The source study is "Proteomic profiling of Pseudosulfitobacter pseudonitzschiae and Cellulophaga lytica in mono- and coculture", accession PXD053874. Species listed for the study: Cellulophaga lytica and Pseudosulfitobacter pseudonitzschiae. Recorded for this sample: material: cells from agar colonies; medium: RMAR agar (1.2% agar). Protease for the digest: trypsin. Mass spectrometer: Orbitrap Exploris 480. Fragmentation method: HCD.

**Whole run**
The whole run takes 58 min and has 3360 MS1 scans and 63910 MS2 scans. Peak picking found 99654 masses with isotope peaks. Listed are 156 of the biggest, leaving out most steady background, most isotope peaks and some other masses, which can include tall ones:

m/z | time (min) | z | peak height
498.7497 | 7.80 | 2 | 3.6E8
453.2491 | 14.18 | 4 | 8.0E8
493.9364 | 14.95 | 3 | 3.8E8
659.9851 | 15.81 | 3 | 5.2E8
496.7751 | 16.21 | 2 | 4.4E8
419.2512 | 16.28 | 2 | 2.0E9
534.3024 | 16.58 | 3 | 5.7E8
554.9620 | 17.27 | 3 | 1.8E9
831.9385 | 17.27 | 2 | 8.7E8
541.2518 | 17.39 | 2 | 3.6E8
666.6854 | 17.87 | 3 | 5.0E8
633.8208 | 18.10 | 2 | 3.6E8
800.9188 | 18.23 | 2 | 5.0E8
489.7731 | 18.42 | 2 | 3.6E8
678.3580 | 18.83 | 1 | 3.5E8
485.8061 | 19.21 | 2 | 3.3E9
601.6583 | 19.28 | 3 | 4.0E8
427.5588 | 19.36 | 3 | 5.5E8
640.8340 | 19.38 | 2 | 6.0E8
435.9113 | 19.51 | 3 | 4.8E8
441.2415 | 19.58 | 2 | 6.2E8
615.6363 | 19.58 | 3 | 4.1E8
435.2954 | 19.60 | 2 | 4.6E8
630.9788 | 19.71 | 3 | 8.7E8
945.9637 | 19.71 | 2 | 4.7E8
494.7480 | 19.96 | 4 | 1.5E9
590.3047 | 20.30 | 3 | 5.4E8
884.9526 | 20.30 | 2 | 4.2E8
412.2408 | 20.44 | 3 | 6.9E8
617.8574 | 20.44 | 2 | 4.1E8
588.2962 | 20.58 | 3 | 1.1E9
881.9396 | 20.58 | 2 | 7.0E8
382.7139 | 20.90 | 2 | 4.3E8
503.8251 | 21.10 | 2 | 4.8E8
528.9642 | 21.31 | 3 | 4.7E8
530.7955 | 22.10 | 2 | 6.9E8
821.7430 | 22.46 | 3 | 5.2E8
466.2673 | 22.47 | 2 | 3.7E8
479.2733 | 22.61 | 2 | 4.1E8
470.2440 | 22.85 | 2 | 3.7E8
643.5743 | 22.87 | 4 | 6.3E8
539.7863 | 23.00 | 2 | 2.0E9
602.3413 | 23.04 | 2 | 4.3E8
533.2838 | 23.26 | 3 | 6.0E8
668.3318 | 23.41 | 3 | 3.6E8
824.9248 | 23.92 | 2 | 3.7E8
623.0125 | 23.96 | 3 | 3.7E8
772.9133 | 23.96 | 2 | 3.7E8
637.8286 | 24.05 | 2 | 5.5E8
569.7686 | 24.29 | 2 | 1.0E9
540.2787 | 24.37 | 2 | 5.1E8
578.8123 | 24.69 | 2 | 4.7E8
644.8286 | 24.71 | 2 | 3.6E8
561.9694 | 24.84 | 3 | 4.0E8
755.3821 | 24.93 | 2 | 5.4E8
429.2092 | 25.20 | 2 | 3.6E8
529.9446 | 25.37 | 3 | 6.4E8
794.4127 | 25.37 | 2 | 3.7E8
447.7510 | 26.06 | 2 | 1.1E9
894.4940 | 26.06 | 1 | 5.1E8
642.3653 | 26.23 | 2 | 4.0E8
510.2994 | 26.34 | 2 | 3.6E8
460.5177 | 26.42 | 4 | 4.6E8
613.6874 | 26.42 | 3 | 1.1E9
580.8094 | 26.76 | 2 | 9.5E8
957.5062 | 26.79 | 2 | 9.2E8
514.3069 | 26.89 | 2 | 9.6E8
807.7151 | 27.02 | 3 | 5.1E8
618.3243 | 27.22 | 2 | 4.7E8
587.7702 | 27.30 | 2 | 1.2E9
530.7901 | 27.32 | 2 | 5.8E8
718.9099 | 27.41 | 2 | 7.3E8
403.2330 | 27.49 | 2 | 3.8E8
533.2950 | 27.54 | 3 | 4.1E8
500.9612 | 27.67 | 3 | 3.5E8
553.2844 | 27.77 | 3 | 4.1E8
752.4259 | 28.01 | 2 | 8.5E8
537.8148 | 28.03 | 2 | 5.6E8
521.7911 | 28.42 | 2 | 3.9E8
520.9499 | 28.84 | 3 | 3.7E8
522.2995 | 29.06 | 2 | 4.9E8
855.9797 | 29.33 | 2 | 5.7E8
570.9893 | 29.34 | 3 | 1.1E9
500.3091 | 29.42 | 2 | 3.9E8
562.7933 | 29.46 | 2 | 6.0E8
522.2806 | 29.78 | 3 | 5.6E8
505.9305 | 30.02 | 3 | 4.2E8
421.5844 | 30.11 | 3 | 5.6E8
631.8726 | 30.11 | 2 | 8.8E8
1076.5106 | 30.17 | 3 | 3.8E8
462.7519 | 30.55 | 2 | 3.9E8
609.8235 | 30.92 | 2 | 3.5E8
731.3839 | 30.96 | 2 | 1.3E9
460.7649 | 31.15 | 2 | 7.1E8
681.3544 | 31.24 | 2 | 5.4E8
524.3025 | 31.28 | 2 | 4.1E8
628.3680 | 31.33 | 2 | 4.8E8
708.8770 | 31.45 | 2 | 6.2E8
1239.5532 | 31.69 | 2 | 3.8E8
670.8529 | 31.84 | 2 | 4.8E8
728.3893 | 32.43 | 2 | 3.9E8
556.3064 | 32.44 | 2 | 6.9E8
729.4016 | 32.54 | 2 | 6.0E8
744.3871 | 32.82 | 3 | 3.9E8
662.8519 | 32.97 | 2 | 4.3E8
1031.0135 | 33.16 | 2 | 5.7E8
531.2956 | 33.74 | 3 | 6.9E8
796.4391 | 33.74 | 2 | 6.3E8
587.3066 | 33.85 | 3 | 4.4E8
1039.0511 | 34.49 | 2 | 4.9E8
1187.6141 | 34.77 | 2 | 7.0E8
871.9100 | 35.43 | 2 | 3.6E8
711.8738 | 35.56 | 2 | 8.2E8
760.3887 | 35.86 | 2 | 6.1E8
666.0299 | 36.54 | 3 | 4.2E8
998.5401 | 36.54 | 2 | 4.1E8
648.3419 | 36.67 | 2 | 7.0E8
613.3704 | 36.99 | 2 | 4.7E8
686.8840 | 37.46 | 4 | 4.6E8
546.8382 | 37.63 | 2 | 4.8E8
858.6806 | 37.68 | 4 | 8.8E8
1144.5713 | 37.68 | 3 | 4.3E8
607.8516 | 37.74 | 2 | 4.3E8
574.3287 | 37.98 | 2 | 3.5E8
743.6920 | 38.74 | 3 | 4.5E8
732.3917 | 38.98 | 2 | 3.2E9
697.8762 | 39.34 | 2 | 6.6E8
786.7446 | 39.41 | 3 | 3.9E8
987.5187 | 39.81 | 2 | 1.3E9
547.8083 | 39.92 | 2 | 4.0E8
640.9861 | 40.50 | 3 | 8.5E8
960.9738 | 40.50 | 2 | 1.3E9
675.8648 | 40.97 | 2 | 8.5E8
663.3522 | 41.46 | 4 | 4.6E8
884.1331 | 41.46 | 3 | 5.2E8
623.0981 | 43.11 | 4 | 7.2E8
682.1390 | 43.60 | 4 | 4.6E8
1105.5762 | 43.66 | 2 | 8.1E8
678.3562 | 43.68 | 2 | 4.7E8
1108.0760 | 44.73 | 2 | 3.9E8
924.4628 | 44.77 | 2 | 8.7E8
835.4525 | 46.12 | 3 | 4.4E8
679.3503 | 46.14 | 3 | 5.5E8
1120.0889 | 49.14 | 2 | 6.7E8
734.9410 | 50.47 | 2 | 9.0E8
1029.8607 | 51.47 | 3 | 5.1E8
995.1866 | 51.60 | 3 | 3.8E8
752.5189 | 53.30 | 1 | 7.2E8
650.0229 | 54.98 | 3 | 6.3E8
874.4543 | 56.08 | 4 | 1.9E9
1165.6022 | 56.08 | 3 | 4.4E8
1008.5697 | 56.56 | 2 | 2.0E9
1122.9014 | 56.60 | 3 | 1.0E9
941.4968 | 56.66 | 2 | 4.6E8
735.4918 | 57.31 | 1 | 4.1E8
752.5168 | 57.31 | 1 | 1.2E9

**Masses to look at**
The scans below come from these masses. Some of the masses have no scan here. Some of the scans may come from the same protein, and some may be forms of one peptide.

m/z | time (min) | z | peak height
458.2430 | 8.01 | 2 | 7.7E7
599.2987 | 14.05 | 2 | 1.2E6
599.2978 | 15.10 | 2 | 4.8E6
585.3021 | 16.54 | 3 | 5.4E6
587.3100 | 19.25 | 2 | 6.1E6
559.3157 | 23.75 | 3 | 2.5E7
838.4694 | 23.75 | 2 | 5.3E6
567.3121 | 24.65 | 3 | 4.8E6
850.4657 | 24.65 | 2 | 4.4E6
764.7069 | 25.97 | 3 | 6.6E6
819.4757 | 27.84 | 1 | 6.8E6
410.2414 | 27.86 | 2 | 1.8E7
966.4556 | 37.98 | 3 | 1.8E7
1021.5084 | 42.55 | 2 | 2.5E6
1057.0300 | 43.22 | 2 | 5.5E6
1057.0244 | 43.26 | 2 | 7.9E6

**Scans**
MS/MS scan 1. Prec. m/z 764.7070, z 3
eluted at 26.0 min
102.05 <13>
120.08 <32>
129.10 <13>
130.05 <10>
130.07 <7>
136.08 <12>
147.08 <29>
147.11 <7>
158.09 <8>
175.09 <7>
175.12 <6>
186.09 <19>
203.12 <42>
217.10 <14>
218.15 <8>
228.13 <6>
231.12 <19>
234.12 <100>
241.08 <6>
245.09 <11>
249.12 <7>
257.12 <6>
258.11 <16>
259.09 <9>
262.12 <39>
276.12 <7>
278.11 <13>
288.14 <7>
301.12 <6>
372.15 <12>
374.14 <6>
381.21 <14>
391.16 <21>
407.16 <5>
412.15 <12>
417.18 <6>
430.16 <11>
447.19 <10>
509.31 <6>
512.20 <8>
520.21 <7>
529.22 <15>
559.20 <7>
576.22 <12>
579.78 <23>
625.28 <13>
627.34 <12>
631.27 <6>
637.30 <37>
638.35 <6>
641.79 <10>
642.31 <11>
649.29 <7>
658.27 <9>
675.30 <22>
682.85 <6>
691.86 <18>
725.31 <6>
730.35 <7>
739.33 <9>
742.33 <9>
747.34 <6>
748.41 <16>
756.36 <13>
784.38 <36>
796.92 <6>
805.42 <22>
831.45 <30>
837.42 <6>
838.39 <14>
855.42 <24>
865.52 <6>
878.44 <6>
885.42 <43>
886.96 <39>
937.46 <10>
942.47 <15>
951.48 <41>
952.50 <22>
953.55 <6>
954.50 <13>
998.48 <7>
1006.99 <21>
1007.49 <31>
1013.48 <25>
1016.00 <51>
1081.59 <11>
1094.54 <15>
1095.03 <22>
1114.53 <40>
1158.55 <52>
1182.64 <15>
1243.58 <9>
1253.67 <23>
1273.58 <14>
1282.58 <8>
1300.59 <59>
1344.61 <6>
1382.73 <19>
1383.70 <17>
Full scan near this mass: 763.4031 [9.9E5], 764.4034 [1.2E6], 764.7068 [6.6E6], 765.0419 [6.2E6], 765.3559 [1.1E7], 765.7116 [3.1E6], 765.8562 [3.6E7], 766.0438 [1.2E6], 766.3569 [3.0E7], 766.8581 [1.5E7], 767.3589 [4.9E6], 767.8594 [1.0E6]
Peak annotations: y1 +K at 147.11, y2 +A at 218.15, y3 +Y at 381.21, y4 +K at 509.31, y5 +E at 638.35, y7 +VK at 865.52, y9 +ES at 1081.59, y10 +T at 1182.64, y11 +A at 1253.67, y11²⁺ at 627.34, y12 +E at 1382.73, y12²⁺ at 691.86, y13²⁺ +L at 748.41, y14²⁺ +N at 805.42, y15²⁺ +Y at 886.96, y16²⁺ +E at 951.48, y17²⁺ +E at 1016.00, b2 +NF at 262.12, b3 +E at 391.16, b4 +E at 520.21, y1-H2O at 129.10, y12-H2O²⁺ at 682.85, y14-NH3²⁺ at 796.92, y15-NH3²⁺ at 878.44, y16-H2O²⁺ at 942.47, y17-H2O²⁺ at 1006.99, y17-NH3²⁺ at 1007.49, b2-NH3 at 245.09, b3-NH3 at 374.14, a2 at 234.12, int EYN at 407.16, immonium E at 102.05, immonium F at 120.08, immonium Y at 136.08
Possible peptides:
1) NFEEYNLEATESVKEKYAK (99%)
From: GTP cyclohydrolase 1 (folE, F0RCU0)

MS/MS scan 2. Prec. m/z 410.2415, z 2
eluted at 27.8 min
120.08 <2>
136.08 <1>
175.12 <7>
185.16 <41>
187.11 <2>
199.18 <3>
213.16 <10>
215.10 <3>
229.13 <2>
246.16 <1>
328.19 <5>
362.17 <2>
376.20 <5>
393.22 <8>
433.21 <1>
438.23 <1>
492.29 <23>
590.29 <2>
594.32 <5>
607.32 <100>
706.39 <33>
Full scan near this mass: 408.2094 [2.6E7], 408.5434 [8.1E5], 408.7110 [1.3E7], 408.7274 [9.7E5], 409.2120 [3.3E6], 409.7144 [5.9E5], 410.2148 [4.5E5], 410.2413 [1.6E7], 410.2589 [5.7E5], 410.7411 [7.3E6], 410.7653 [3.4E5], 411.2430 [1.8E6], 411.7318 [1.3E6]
Peak annotations: y1 +R at 175.12, y2 +A at 246.16, y3 +F at 393.22, y4 +V at 492.29, y5 +D at 607.32, y6 +V at 706.39, b2 +IV at 213.16, b3 +D at 328.19, y2-NH3 at 229.13, y3-NH3 at 376.20, y5-NH3 at 590.29, a2 at 185.16, int VD-CO at 187.11, int VD at 215.10, int DVF at 362.17, int DVFA at 433.21, immonium F at 120.08
Possible peptides:
1) IVDVFAR (98%)
From: GTP cyclohydrolase 1 (folE, F0RCU0)

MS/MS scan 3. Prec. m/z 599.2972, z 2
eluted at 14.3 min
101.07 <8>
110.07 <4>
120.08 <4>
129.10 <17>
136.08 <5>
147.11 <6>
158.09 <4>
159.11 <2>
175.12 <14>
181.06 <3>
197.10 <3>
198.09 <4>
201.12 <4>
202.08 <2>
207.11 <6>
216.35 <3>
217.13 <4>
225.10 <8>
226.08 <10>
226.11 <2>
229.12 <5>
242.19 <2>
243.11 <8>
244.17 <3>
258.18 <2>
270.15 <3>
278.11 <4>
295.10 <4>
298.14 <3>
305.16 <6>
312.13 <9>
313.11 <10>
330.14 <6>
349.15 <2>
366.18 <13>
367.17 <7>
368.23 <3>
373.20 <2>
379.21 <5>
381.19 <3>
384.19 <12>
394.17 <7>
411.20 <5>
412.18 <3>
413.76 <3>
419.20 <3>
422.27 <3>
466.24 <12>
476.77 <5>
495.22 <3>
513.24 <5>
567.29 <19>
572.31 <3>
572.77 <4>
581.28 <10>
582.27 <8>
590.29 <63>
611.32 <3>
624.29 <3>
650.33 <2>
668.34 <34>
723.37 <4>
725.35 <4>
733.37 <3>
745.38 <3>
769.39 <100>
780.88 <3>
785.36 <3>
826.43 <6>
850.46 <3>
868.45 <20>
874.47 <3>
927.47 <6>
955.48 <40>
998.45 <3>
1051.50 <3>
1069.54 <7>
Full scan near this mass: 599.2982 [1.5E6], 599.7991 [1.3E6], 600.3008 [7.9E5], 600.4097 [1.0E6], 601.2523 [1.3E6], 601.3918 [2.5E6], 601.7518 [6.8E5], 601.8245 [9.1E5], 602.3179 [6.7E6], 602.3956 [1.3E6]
Peak annotations: y1 +R at 175.12, y3 +GF at 379.21, y4 +S at 466.24, y5 +T at 567.29, y6 +T at 668.34, y7 +T at 769.39, y8 +V at 868.45, y9 +S at 955.48, y10 +N at 1069.54, b2 +QN at 243.11, b3 +S at 330.14, y1-NH3 at 158.09, y2-NH3 at 305.16, y6-H2O at 650.33, b2-H2O at 225.10, b2-NH3 at 226.08, b3-H2O at 312.13, b3-NH3 at 313.11, b4-H2O at 411.20, b4-NH3 at 412.18, b5-NH3 at 513.24, a1 at 101.07, precursor-H2O²⁺ at 590.29, int VT at 201.12, int NS at 202.08, immonium F at 120.08
Possible peptides:
1) QNSVTTTSGFR (99%)
From: GTP cyclohydrolase 1 (folE, F0RCU0)

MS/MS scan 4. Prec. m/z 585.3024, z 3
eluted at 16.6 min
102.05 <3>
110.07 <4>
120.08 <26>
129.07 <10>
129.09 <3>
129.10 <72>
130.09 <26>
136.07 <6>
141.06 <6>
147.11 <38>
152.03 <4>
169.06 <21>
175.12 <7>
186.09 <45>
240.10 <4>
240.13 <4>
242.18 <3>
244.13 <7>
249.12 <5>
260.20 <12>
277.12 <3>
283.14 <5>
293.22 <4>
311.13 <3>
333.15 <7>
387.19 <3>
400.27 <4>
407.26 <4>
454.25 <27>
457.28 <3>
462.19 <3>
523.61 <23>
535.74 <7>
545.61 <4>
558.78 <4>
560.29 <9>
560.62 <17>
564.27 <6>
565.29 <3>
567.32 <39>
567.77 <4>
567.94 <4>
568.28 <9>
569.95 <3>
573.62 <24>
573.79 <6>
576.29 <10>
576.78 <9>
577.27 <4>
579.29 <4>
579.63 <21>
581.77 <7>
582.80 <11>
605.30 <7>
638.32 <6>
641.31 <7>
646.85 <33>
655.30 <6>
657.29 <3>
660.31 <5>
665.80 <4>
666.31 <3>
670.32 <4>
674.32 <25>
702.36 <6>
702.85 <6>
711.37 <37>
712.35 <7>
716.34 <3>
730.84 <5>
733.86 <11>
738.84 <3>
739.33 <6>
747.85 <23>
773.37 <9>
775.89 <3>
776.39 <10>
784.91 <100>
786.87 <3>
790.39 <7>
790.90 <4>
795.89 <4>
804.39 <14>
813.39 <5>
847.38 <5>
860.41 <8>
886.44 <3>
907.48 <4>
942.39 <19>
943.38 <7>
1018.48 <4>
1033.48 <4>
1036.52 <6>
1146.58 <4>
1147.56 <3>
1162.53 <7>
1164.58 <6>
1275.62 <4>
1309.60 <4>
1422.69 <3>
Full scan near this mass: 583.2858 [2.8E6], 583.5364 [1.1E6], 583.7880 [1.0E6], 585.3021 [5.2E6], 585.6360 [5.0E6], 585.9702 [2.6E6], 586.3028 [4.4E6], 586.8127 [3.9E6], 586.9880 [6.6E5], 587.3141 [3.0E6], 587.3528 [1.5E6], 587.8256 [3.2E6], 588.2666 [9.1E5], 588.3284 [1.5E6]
Peak annotations: y1 +K at 147.11, y2 +L at 260.20, y3 +F at 407.26, y7²⁺ at 454.25, y9²⁺ +QE at 582.80, y10²⁺ +K at 646.85, y11²⁺ +E at 711.37, y12²⁺ +F at 784.91, y12³⁺ at 523.61, b2 +GQ at 186.09, b3 +F at 333.15, b4 +E at 462.19, b11²⁺ at 674.32, b12²⁺ +F at 747.85, b13²⁺ +L at 804.39, y1-H2O at 129.10, y1-NH3 at 130.09, y2-H2O at 242.18, y9-H2O at 1146.58, y9-H2O²⁺ at 573.79, y11-NH3²⁺ at 702.85, y12-NH3²⁺ at 776.39, b2-NH3 at 169.06, b11-NH3²⁺ at 665.80, b12-H2O²⁺ at 738.84, b12-NH3²⁺ at 739.33, b13-NH3²⁺ at 795.89, precursor-H2O³⁺ at 579.29, precursor-NH3³⁺ at 579.63, int FE-CO at 249.12, int FE at 277.12, immonium E at 102.05, immonium F at 120.08
Possible peptides:
1) GQFEKQETRNEFLK (99%)
From: GTP cyclohydrolase 1 (folE, F0RCU0)

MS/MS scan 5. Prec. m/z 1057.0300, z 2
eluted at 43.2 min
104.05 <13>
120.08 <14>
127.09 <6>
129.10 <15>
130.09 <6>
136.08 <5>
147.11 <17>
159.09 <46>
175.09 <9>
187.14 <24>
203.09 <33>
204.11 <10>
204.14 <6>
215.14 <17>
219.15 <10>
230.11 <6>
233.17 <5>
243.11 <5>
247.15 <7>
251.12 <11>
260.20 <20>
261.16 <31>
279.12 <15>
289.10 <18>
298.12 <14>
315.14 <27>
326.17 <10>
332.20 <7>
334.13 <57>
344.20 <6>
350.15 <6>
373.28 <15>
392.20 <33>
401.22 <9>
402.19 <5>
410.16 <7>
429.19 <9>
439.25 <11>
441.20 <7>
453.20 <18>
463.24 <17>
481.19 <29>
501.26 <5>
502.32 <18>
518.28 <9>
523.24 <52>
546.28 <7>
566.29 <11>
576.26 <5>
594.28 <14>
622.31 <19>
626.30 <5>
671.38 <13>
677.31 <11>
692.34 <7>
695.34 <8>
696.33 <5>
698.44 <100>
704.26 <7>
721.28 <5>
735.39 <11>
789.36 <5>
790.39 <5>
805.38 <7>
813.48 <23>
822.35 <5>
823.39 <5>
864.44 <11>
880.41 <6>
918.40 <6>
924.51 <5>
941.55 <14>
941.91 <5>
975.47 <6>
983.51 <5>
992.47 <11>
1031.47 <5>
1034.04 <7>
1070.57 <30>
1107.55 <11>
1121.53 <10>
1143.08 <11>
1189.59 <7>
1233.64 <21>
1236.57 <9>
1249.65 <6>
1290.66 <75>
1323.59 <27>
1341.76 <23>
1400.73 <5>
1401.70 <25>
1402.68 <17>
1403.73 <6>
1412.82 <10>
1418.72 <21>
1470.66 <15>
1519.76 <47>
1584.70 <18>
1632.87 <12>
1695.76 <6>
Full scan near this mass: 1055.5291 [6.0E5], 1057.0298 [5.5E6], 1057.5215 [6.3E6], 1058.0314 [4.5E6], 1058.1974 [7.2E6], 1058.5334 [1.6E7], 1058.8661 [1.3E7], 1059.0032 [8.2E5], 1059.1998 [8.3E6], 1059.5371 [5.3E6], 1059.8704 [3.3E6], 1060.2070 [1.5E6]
Peak annotations: y1 +K at 147.11, y2 +L at 260.20, y3 +I at 373.28, y4 +E at 502.32, y6 +PV at 698.44, y7 +D at 813.48, y9 +EQ at 1070.57, y10 +Y at 1233.64, y11 +G at 1290.66, y12 +Q at 1418.72, y13 +T at 1519.76, b2 +AM at 203.09, b3 +M at 334.13, b4 +F at 481.19, b5 +L at 594.28, b7 +TQ at 823.39, b8 +G at 880.41, y1-H2O at 129.10, y1-NH3 at 130.09, y8-NH3 at 924.51, y12-NH3 at 1401.70, b6-H2O at 677.31, b7-H2O at 805.38, a2 at 175.09, a4 at 453.20, int LT-CO at 187.14, int LT at 215.14, int TQ at 230.11, int MF-CO at 251.12, int MF at 279.12, int PVE at 326.17, int MFL at 392.20, int PVEI at 439.25, int MMFL at 523.24, immonium M at 104.05, immonium F at 120.08, immonium Y at 136.08
Possible peptides:
1) AMMFLTQGYEQDPVEILK (90%)
From: GTP cyclohydrolase 1 (folE, F0RCU0)

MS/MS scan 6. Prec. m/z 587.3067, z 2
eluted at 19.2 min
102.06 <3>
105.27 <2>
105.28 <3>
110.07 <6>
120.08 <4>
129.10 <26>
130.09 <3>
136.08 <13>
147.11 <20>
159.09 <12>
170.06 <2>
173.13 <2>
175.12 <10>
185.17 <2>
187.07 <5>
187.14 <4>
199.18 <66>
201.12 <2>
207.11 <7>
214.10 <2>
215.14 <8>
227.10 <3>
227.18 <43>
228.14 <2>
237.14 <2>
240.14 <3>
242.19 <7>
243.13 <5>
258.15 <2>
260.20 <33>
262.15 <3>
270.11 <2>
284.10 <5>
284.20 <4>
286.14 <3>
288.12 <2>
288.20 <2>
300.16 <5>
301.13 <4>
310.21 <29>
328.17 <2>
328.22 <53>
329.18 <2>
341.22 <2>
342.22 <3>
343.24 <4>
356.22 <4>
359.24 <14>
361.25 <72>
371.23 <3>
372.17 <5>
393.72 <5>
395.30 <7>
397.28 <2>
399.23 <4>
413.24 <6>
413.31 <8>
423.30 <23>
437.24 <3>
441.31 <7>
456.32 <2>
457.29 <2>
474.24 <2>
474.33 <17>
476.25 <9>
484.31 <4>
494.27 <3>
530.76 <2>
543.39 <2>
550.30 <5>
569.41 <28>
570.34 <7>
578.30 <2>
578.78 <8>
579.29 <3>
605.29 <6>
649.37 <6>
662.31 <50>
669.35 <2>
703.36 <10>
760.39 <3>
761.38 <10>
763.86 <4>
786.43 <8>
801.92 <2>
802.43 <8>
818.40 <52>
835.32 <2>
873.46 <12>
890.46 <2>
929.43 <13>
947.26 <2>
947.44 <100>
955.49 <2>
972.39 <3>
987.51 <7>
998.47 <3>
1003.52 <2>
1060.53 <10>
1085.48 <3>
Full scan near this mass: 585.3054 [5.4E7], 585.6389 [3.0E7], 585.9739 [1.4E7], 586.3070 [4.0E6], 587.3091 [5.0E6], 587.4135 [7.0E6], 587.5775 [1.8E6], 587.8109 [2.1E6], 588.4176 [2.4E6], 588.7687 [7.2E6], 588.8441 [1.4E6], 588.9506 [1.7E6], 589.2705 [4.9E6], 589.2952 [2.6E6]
Peak annotations: y1 +R at 175.12, y2 +S at 262.15, y4 +DV at 476.25, y5 +E at 605.29, y6 +G at 662.31, y7 +V at 761.38, y8 +G at 818.40, y9 +E at 947.44, y10 +I at 1060.53, y10²⁺ at 530.76, b2 +II at 227.18, b3 +E at 356.22, b4 +G at 413.24, y9-H2O at 929.43, a2 at 199.18, a3 at 328.22, precursor-H2O²⁺ at 578.30, int EG at 187.07, int IE-CO at 215.14, int IE at 243.13, int EGV at 286.14, int IEG at 300.16, immonium E at 102.06
Possible peptides:
1) IIEGVGEDVSR (90%)
From: GTP cyclohydrolase 1 (folE, F0RCU0)

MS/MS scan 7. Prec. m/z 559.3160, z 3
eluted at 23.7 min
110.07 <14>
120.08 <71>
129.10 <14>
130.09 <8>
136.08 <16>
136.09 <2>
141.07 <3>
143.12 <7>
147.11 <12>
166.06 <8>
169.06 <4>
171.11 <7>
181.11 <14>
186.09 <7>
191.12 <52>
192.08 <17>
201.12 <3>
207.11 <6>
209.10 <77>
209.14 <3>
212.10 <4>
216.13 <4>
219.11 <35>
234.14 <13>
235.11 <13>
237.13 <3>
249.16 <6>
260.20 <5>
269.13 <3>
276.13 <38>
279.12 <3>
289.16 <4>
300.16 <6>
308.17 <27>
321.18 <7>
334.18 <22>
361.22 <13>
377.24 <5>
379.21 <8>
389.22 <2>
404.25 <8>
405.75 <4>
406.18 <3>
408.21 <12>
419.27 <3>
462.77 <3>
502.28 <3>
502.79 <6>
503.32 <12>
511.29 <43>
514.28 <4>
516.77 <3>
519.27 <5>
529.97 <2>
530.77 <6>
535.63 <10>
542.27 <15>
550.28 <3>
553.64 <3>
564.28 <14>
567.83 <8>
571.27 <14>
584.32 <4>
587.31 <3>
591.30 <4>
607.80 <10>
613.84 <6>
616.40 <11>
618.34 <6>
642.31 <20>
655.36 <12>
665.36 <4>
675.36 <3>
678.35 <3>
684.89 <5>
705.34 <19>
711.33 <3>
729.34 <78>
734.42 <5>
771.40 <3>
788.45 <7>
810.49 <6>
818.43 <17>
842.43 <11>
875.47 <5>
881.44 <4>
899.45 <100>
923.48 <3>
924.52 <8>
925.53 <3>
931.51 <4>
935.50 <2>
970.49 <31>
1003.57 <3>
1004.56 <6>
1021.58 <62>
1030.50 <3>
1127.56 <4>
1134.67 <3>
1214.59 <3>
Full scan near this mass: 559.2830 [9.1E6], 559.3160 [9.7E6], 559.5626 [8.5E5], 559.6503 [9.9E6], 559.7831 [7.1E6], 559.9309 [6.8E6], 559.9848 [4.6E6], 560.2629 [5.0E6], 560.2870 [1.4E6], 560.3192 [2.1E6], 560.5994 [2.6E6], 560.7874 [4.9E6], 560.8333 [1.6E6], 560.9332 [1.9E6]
Peak annotations: y1 +K at 147.11, y2 +S at 234.14, y4 +GL at 404.25, y5 +V at 503.32, y6 +I at 616.40, y7²⁺ +H at 377.24, y8 +G at 810.49, y8²⁺ at 405.75, y9 +N at 924.52, y9²⁺ at 462.77, y10 +P at 1021.58, y10²⁺ at 511.29, y11 +I at 1134.67, y11²⁺ at 567.83, y13²⁺ +AY at 684.89, y14²⁺ +V at 734.42, y15³⁺ +H at 535.63, b2 +AH at 209.10, b3 +V at 308.17, b4 +A at 379.21, b5 +Y at 542.27, b6 +I at 655.36, b9 +PNG at 923.48, b10²⁺ +H at 530.77, b11²⁺ +I at 587.31, b13²⁺ +VG at 665.36, y1-H2O at 129.10, y1-NH3 at 130.09, y2-H2O at 216.13, y10-H2O at 1003.57, y10-NH3 at 1004.56, y10-H2O²⁺ at 502.28, y10-NH3²⁺ at 502.79, a2 at 181.11, a5 at 514.28, precursor-NH3³⁺ at 553.64, int PNG at 269.13, int VAY at 334.18, int PNGH at 406.18, int PNGHI at 519.27, int PNGHIV at 618.34, immonium H at 110.07, immonium Y at 136.08
Possible peptides:
1) AHVAYIPNGHIVGLSK (99%)
From: GTP cyclohydrolase 1 (folE, F0RCU0)
Probably co-isolated: FAGLSAYSSSK, 2+, precursor 559.29. Ions: b2 at 219.11, b3 at 276.13, y3 at 321.18, b4 at 389.22, y4 at 408.21, y5 at 571.27, y6 at 642.31, y7 at 729.34, y8 at 842.43, y9 at 899.45, y10 at 970.49

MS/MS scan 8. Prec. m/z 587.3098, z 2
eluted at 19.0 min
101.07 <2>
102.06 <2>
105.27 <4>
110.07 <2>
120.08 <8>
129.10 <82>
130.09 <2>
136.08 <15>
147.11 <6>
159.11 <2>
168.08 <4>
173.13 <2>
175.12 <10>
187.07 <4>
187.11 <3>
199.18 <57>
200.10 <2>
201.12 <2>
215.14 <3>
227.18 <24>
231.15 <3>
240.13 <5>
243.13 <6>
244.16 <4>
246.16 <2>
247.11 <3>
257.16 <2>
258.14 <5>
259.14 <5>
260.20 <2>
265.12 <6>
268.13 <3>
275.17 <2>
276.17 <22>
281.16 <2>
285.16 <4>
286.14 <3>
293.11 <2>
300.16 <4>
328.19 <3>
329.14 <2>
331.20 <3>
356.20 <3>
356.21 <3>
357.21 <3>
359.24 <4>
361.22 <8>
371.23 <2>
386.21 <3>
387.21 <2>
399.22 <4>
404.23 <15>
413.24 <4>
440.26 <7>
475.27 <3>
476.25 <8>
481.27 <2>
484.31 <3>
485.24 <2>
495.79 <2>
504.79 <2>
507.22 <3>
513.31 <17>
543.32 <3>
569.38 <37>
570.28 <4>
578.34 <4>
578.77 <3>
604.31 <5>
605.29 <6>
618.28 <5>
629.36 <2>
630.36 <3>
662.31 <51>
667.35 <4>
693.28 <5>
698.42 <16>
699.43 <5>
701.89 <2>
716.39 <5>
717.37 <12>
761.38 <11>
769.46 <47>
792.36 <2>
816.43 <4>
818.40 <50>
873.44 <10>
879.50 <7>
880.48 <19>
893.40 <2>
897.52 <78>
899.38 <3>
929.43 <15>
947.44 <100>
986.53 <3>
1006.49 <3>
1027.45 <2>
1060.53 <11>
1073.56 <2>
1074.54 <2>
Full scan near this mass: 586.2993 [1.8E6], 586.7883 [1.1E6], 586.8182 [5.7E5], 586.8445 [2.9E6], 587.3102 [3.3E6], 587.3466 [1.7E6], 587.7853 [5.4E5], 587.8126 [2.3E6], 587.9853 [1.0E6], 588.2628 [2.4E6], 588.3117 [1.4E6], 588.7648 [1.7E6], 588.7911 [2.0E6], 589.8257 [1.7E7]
Same precursor as scan 6 and at about the same time. Shared peaks include that scan's y1, y4, y5, y6, y7, y8, y9 and y10.
Peak annotations: y1 +R at 175.12, y3 +VS at 361.22, y4 +D at 476.25, y5 +E at 605.29, y6 +G at 662.31, y7 +V at 761.38, y8 +G at 818.40, y9 +E at 947.44, y10 +I at 1060.53, b2 +II at 227.18, b4 +EG at 413.24, y9-H2O at 929.43, a2 at 199.18, int EGV-H2O at 268.13, int EGV at 286.14, int IEG at 300.16, int IEGV at 399.22, immonium E at 102.06
Possible peptides:
1) IIEGVGEDVSR (99%)
From: GTP cyclohydrolase 1 (folE, F0RCU0)
Probably co-isolated: FKQAEPLLAR, 2+, precursor 586.84. Ions: y2 at 246.16, b2 at 276.17, y3 at 359.24, b3 at 404.23, b4 at 475.27, y5 at 569.38, b5 at 604.31, y6 at 698.42, y7 at 769.46, y8 at 897.52

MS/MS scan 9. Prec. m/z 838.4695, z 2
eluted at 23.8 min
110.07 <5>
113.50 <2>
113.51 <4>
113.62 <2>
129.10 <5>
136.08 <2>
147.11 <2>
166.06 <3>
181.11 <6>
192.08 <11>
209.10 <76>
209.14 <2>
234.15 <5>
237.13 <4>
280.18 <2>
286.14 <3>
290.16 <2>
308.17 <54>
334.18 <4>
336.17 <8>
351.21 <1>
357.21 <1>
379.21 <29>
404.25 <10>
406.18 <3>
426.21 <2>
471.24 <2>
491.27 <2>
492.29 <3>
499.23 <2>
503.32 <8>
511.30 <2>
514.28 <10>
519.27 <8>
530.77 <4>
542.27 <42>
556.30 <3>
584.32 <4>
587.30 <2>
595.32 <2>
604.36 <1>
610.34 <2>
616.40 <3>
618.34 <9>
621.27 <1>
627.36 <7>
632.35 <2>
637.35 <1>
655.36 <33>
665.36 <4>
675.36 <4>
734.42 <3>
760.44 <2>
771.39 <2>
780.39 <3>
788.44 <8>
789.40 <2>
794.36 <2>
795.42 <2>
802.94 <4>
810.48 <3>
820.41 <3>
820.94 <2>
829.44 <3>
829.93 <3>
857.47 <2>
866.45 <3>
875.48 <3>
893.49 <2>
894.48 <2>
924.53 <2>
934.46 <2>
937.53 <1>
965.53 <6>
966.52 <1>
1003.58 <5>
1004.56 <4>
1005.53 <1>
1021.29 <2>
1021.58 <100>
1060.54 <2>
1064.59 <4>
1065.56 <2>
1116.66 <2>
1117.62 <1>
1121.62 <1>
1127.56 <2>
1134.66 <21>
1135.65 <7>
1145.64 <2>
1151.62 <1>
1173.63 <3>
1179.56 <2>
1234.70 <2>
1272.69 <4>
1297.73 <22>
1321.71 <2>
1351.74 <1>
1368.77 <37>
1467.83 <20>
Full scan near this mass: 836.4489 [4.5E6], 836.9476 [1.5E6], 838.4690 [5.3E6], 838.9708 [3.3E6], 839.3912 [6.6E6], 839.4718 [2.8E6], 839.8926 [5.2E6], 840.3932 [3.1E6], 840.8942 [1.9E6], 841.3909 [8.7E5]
Same neutral mass as scan 7, in a different charge state and at about the same time. Recurring here: scan 7's y5, y6, y8, y9, y10, y10²⁺, y11 and y14²⁺.
Peak annotations: y1 +K at 147.11, y2 +S at 234.15, y4 +GL at 404.25, y5 +V at 503.32, y6 +I at 616.40, y8 +GH at 810.48, y9 +N at 924.53, y10 +P at 1021.58, y10²⁺ at 511.30, y11 +I at 1134.66, y12 +Y at 1297.73, y13 +A at 1368.77, y14 +V at 1467.83, y14²⁺ at 734.42, b2 +AH at 209.10, b3 +V at 308.17, b4 +A at 379.21, b5 +Y at 542.27, b6 +I at 655.36, b8 +PN at 866.45, b10 +GH at 1060.54, b10²⁺ at 530.77, b11 +I at 1173.63, b12 +V at 1272.69, b13²⁺ +G at 665.36, y1-H2O at 129.10, y10-H2O at 1003.58, y10-NH3 at 1004.56, y11-H2O at 1116.66, y13-NH3 at 1351.74, b3-H2O at 290.16, b6-H2O at 637.35, a2 at 181.11, a3 at 280.18, a4 at 351.21, a5 at 514.28, a6 at 627.36, int HV-CO at 209.14, int HV at 237.13, int VAY at 334.18, int VGLS at 357.21, int PNGH at 406.18, int PNGHI at 519.27, int PNGHIV at 618.34, immonium H at 110.07, immonium Y at 136.08
Possible peptides:
1) AHVAYIPNGHIVGLSK (99%)
From: GTP cyclohydrolase 1 (folE, F0RCU0)

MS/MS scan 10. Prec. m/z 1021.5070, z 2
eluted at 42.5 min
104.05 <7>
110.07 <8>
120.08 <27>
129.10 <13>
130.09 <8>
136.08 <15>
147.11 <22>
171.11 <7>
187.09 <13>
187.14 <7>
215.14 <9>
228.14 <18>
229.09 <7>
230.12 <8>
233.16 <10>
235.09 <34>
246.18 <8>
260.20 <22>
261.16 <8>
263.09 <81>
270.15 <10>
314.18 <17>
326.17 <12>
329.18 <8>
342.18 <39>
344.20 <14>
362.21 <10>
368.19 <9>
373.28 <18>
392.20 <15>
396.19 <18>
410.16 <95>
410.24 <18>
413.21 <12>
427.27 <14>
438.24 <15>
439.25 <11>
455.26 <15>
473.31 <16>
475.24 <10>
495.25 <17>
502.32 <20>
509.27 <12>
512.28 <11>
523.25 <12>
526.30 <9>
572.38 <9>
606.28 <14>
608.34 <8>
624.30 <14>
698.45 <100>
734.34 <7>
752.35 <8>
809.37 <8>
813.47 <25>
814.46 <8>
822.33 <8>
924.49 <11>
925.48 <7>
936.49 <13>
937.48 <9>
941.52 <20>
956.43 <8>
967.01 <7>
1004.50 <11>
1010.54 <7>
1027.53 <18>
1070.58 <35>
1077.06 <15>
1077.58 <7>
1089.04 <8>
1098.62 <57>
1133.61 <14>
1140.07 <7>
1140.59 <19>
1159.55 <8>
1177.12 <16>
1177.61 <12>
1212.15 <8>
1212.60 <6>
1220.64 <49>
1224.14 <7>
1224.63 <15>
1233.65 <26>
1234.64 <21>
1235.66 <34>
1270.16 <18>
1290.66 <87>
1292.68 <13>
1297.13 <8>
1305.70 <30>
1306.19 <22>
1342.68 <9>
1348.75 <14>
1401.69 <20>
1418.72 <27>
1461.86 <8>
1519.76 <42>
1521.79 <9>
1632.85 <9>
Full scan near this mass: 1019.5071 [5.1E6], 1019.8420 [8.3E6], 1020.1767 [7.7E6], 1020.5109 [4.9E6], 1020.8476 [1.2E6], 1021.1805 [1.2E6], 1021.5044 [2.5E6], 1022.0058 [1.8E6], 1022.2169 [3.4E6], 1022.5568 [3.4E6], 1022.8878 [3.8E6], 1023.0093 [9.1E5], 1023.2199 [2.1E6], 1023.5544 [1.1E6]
Against scan 5, the neutral mass is about 71.05 Da lighter. Shared peaks include that scan's y3, y4, y6, y7, y9, y11, y12 and y13. Shifted by that mass: that scan's b4 to 410.16 (b3 here), b7 to 752.35 (b6 here), b8 to 809.37 (b7 here).
Peak annotations: y1 +K at 147.11, y2 +L at 260.20, y3 +I at 373.28, y4 +E at 502.32, y6 +PV at 698.45, y7 +D at 813.47, y8 +Q at 941.52, y9 +E at 1070.58, y11 +GY at 1290.66, y12 +Q at 1418.72, y13 +T at 1519.76, y14 +L at 1632.85, b2 +MM at 263.09, b3 +F at 410.16, b4 +L at 523.25, b6 +TQ at 752.35, b7 +G at 809.37, y1-H2O at 129.10, y1-NH3 at 130.09, y12-NH3 at 1401.69, b5-H2O at 606.28, b6-H2O at 734.34, a2 at 235.09, int LT-CO at 187.14, int LT at 215.14, int TQ at 230.12, int FL-CO at 233.16, int FL at 261.16, int PVE at 326.17, int FLT-H2O at 344.20, int FLT at 362.21, int MFL at 392.20, int PVEI at 439.25, immonium M at 104.05, immonium F at 120.08, immonium Y at 136.08
Possible peptides:
1) MMFLTQGYEQDPVEILK (99%)
From: GTP cyclohydrolase 1 (folE, F0RCU0)

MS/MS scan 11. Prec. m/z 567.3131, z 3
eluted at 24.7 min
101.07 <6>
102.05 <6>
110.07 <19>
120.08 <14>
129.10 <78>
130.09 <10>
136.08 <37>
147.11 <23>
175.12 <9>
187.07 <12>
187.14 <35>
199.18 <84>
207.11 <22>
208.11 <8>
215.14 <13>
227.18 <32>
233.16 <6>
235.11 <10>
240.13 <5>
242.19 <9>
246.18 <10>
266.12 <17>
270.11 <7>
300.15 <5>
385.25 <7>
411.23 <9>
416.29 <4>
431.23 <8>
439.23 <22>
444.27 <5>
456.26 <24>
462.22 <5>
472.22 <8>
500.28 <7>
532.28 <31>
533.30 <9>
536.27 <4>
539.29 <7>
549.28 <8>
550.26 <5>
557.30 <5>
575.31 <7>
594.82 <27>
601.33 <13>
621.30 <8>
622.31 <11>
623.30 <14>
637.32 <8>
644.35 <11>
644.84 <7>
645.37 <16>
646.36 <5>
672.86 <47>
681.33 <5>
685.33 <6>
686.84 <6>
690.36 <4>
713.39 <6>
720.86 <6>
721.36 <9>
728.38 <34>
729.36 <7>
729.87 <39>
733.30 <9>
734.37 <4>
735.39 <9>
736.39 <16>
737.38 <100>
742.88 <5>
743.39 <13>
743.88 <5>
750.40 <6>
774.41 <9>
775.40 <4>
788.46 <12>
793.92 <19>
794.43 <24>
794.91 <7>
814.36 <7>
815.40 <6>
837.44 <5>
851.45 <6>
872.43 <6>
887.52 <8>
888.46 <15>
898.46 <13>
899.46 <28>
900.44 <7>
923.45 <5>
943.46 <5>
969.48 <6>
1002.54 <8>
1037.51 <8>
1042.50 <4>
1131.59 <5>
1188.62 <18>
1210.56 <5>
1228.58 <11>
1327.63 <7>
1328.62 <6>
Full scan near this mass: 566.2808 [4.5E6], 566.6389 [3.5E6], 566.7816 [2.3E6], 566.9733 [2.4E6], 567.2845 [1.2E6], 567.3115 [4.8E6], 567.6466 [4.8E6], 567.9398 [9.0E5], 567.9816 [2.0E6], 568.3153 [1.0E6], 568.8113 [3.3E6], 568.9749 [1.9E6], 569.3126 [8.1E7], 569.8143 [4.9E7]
Relative to scan 8, this peptide measures about 526.31 Da heavier. Shared peaks include that scan's b2. Moved by the same mass: scan 8's y5 to 1131.59 (y10 here), y6 to 1188.62 (y11 here).
Peak annotations: y1 +K at 147.11, y2 +V at 246.18, y4 +GL at 416.29, y7 +SRE at 788.46, y8²⁺ +V at 444.27, y10 +ED at 1131.59, y11 +G at 1188.62, y11²⁺ at 594.82, y12²⁺ +V at 644.35, y13²⁺ +G at 672.86, y14²⁺ +E at 737.38, y15²⁺ +I at 793.92, b2 +II at 227.18, y1-H2O at 129.10, y1-NH3 at 130.09, y10-H2O²⁺ at 557.30, y14-H2O²⁺ at 728.38, a2 at 199.18, int IEG at 300.15, int REGL at 456.26, immonium E at 102.05, y15²⁺ iso1 at 794.43
Possible peptides:
1) IIEGVGEDVSREGLVK (99%)
From: GTP cyclohydrolase 1 (folE, F0RCU0)

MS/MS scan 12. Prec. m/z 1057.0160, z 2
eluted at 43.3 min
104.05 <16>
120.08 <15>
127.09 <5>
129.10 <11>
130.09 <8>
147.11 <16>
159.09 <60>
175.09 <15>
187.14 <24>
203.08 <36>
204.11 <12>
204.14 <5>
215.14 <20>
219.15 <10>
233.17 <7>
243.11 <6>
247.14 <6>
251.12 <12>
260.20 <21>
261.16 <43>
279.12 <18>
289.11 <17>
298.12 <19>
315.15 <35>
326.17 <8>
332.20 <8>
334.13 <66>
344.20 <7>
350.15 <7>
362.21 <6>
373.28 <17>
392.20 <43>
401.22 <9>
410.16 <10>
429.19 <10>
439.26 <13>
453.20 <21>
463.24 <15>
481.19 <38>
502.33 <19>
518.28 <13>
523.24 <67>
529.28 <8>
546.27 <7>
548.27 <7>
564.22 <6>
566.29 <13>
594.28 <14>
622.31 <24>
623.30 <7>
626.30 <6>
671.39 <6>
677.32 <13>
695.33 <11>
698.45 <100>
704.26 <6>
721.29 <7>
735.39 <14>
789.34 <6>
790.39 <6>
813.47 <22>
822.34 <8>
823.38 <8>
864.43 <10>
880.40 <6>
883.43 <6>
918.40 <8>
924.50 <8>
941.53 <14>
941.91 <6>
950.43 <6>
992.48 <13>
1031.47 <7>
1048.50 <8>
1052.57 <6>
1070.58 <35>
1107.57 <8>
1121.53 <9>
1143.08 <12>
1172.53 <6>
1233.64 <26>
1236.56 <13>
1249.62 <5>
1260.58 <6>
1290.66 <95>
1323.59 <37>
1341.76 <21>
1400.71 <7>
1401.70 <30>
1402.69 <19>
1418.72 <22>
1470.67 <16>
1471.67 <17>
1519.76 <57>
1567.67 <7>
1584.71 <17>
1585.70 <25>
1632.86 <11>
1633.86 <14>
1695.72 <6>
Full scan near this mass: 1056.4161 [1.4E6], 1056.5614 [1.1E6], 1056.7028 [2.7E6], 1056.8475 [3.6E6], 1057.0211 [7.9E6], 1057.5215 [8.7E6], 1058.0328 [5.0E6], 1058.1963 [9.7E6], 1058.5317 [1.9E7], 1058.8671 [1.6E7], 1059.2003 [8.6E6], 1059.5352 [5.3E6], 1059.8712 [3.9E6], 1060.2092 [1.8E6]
The same precursor as scan 5 and at about the same time. The peaks in common include that scan's y4, y6, y7, y9, y10, y11, y12 and y13.
Peak annotations: y1 +K at 147.11, y2 +L at 260.20, y3 +I at 373.28, y4 +E at 502.33, y6 +PV at 698.45, y7 +D at 813.47, y8 +Q at 941.53, y9 +E at 1070.58, y10 +Y at 1233.64, y11 +G at 1290.66, y12 +Q at 1418.72, y13 +T at 1519.76, y14 +L at 1632.86, b2 +AM at 203.08, b3 +M at 334.13, b4 +F at 481.19, b5 +L at 594.28, b6 +T at 695.33, b7 +Q at 823.38, b8 +G at 880.40, y1-H2O at 129.10, y1-NH3 at 130.09, y8-NH3 at 924.50, y9-H2O at 1052.57, y12-H2O at 1400.71, y12-NH3 at 1401.70, b6-H2O at 677.32, a2 at 175.09, a4 at 453.20, precursor-NH3²⁺ at 1048.50, int LT-CO at 187.14, int LT at 215.14, int MF-CO at 251.12, int MF at 279.12, int PVE at 326.17, int FLT-H2O at 344.20, int FLT at 362.21, int MFL at 392.20, int MMF at 410.16, int PVEI at 439.26, int MMFL at 523.24, immonium M at 104.05, immonium F at 120.08, y14 iso1 at 1633.86
Possible peptides:
1) AMMFLTQGYEQDPVEILK (90%)
From: GTP cyclohydrolase 1 (folE, F0RCU0)

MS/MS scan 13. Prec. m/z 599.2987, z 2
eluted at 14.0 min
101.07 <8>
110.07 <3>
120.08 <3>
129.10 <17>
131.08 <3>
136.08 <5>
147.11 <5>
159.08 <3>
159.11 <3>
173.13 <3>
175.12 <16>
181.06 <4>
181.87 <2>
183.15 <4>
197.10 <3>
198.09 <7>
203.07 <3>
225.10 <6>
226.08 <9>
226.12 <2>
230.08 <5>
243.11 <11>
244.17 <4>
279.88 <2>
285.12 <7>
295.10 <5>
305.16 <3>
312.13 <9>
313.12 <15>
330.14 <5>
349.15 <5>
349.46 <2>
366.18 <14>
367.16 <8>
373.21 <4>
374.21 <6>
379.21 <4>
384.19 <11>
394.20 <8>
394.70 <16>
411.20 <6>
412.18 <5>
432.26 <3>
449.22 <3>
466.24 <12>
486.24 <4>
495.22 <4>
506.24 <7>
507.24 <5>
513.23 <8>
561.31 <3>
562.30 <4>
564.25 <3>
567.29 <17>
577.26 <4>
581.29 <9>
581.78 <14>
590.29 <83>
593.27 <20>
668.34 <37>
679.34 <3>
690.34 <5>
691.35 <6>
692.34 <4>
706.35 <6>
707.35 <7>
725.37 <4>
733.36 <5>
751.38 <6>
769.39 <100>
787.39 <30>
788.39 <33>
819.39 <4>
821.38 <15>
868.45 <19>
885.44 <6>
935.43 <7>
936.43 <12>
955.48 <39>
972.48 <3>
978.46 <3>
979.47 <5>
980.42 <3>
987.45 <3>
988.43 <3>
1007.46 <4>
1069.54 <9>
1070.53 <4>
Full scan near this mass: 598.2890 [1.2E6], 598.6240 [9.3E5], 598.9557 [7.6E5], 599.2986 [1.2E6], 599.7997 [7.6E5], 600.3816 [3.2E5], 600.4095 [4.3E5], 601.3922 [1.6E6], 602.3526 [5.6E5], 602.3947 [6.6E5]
Same precursor as scan 3 and at about the same time. Shared peaks include that scan's y1, y3, y4, y5, y6, y7, y8 and y9.
Peak annotations: y1 +R at 175.12, y3 +GF at 379.21, y4 +S at 466.24, y5 +T at 567.29, y6 +T at 668.34, y7 +T at 769.39, y8 +V at 868.45, y9 +S at 955.48, b2 +QN at 243.11, b3 +S at 330.14, b8 at 819.39, y2-NH3 at 305.16, y4-NH3 at 449.22, y7-H2O at 751.38, b2-H2O at 225.10, b2-NH3 at 226.08, b3-H2O at 312.13, b3-NH3 at 313.12, b4-H2O at 411.20, b4-NH3 at 412.18, b5-NH3 at 513.23, a1 at 101.07, precursor-H2O²⁺ at 590.29, immonium F at 120.08
Possible peptides:
1) QNSVTTTSGFR (99%)
From: GTP cyclohydrolase 1 (folE, F0RCU0)

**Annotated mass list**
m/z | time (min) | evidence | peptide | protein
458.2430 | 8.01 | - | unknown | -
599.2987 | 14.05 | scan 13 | QNSVTTTSGFR | folE
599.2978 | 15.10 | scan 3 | QNSVTTTSGFR | folE
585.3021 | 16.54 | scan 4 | GQFEKQETRNEFLK | folE
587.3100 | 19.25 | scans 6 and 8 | IIEGVGEDVSR | folE
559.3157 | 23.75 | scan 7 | AHVAYIPNGHIVGLSK | folE
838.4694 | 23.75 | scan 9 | AHVAYIPNGHIVGLSK | folE
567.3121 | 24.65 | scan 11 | IIEGVGEDVSREGLVK | folE
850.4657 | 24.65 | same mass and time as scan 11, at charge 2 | IIEGVGEDVSREGLVK | folE
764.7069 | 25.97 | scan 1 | NFEEYNLEATESVKEKYAK | folE
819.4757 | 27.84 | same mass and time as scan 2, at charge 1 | IVDVFAR | folE
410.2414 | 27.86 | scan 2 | IVDVFAR | folE
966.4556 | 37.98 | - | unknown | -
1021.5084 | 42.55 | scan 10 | MMFLTQGYEQDPVEILK | folE
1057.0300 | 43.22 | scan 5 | AMMFLTQGYEQDPVEILK | folE
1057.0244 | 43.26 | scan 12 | AMMFLTQGYEQDPVEILK | folE

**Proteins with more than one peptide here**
- Scans 1, 2, 3, 4, 5, 6, 7, 8, 9, 10, 11, 12 and 13: 9 peptides of GTP cyclohydrolase 1 (folE, F0RCU0). These scans cover residues 6-40, 48-65, 99-114, 118-124 and 168-192 of its 199 residues.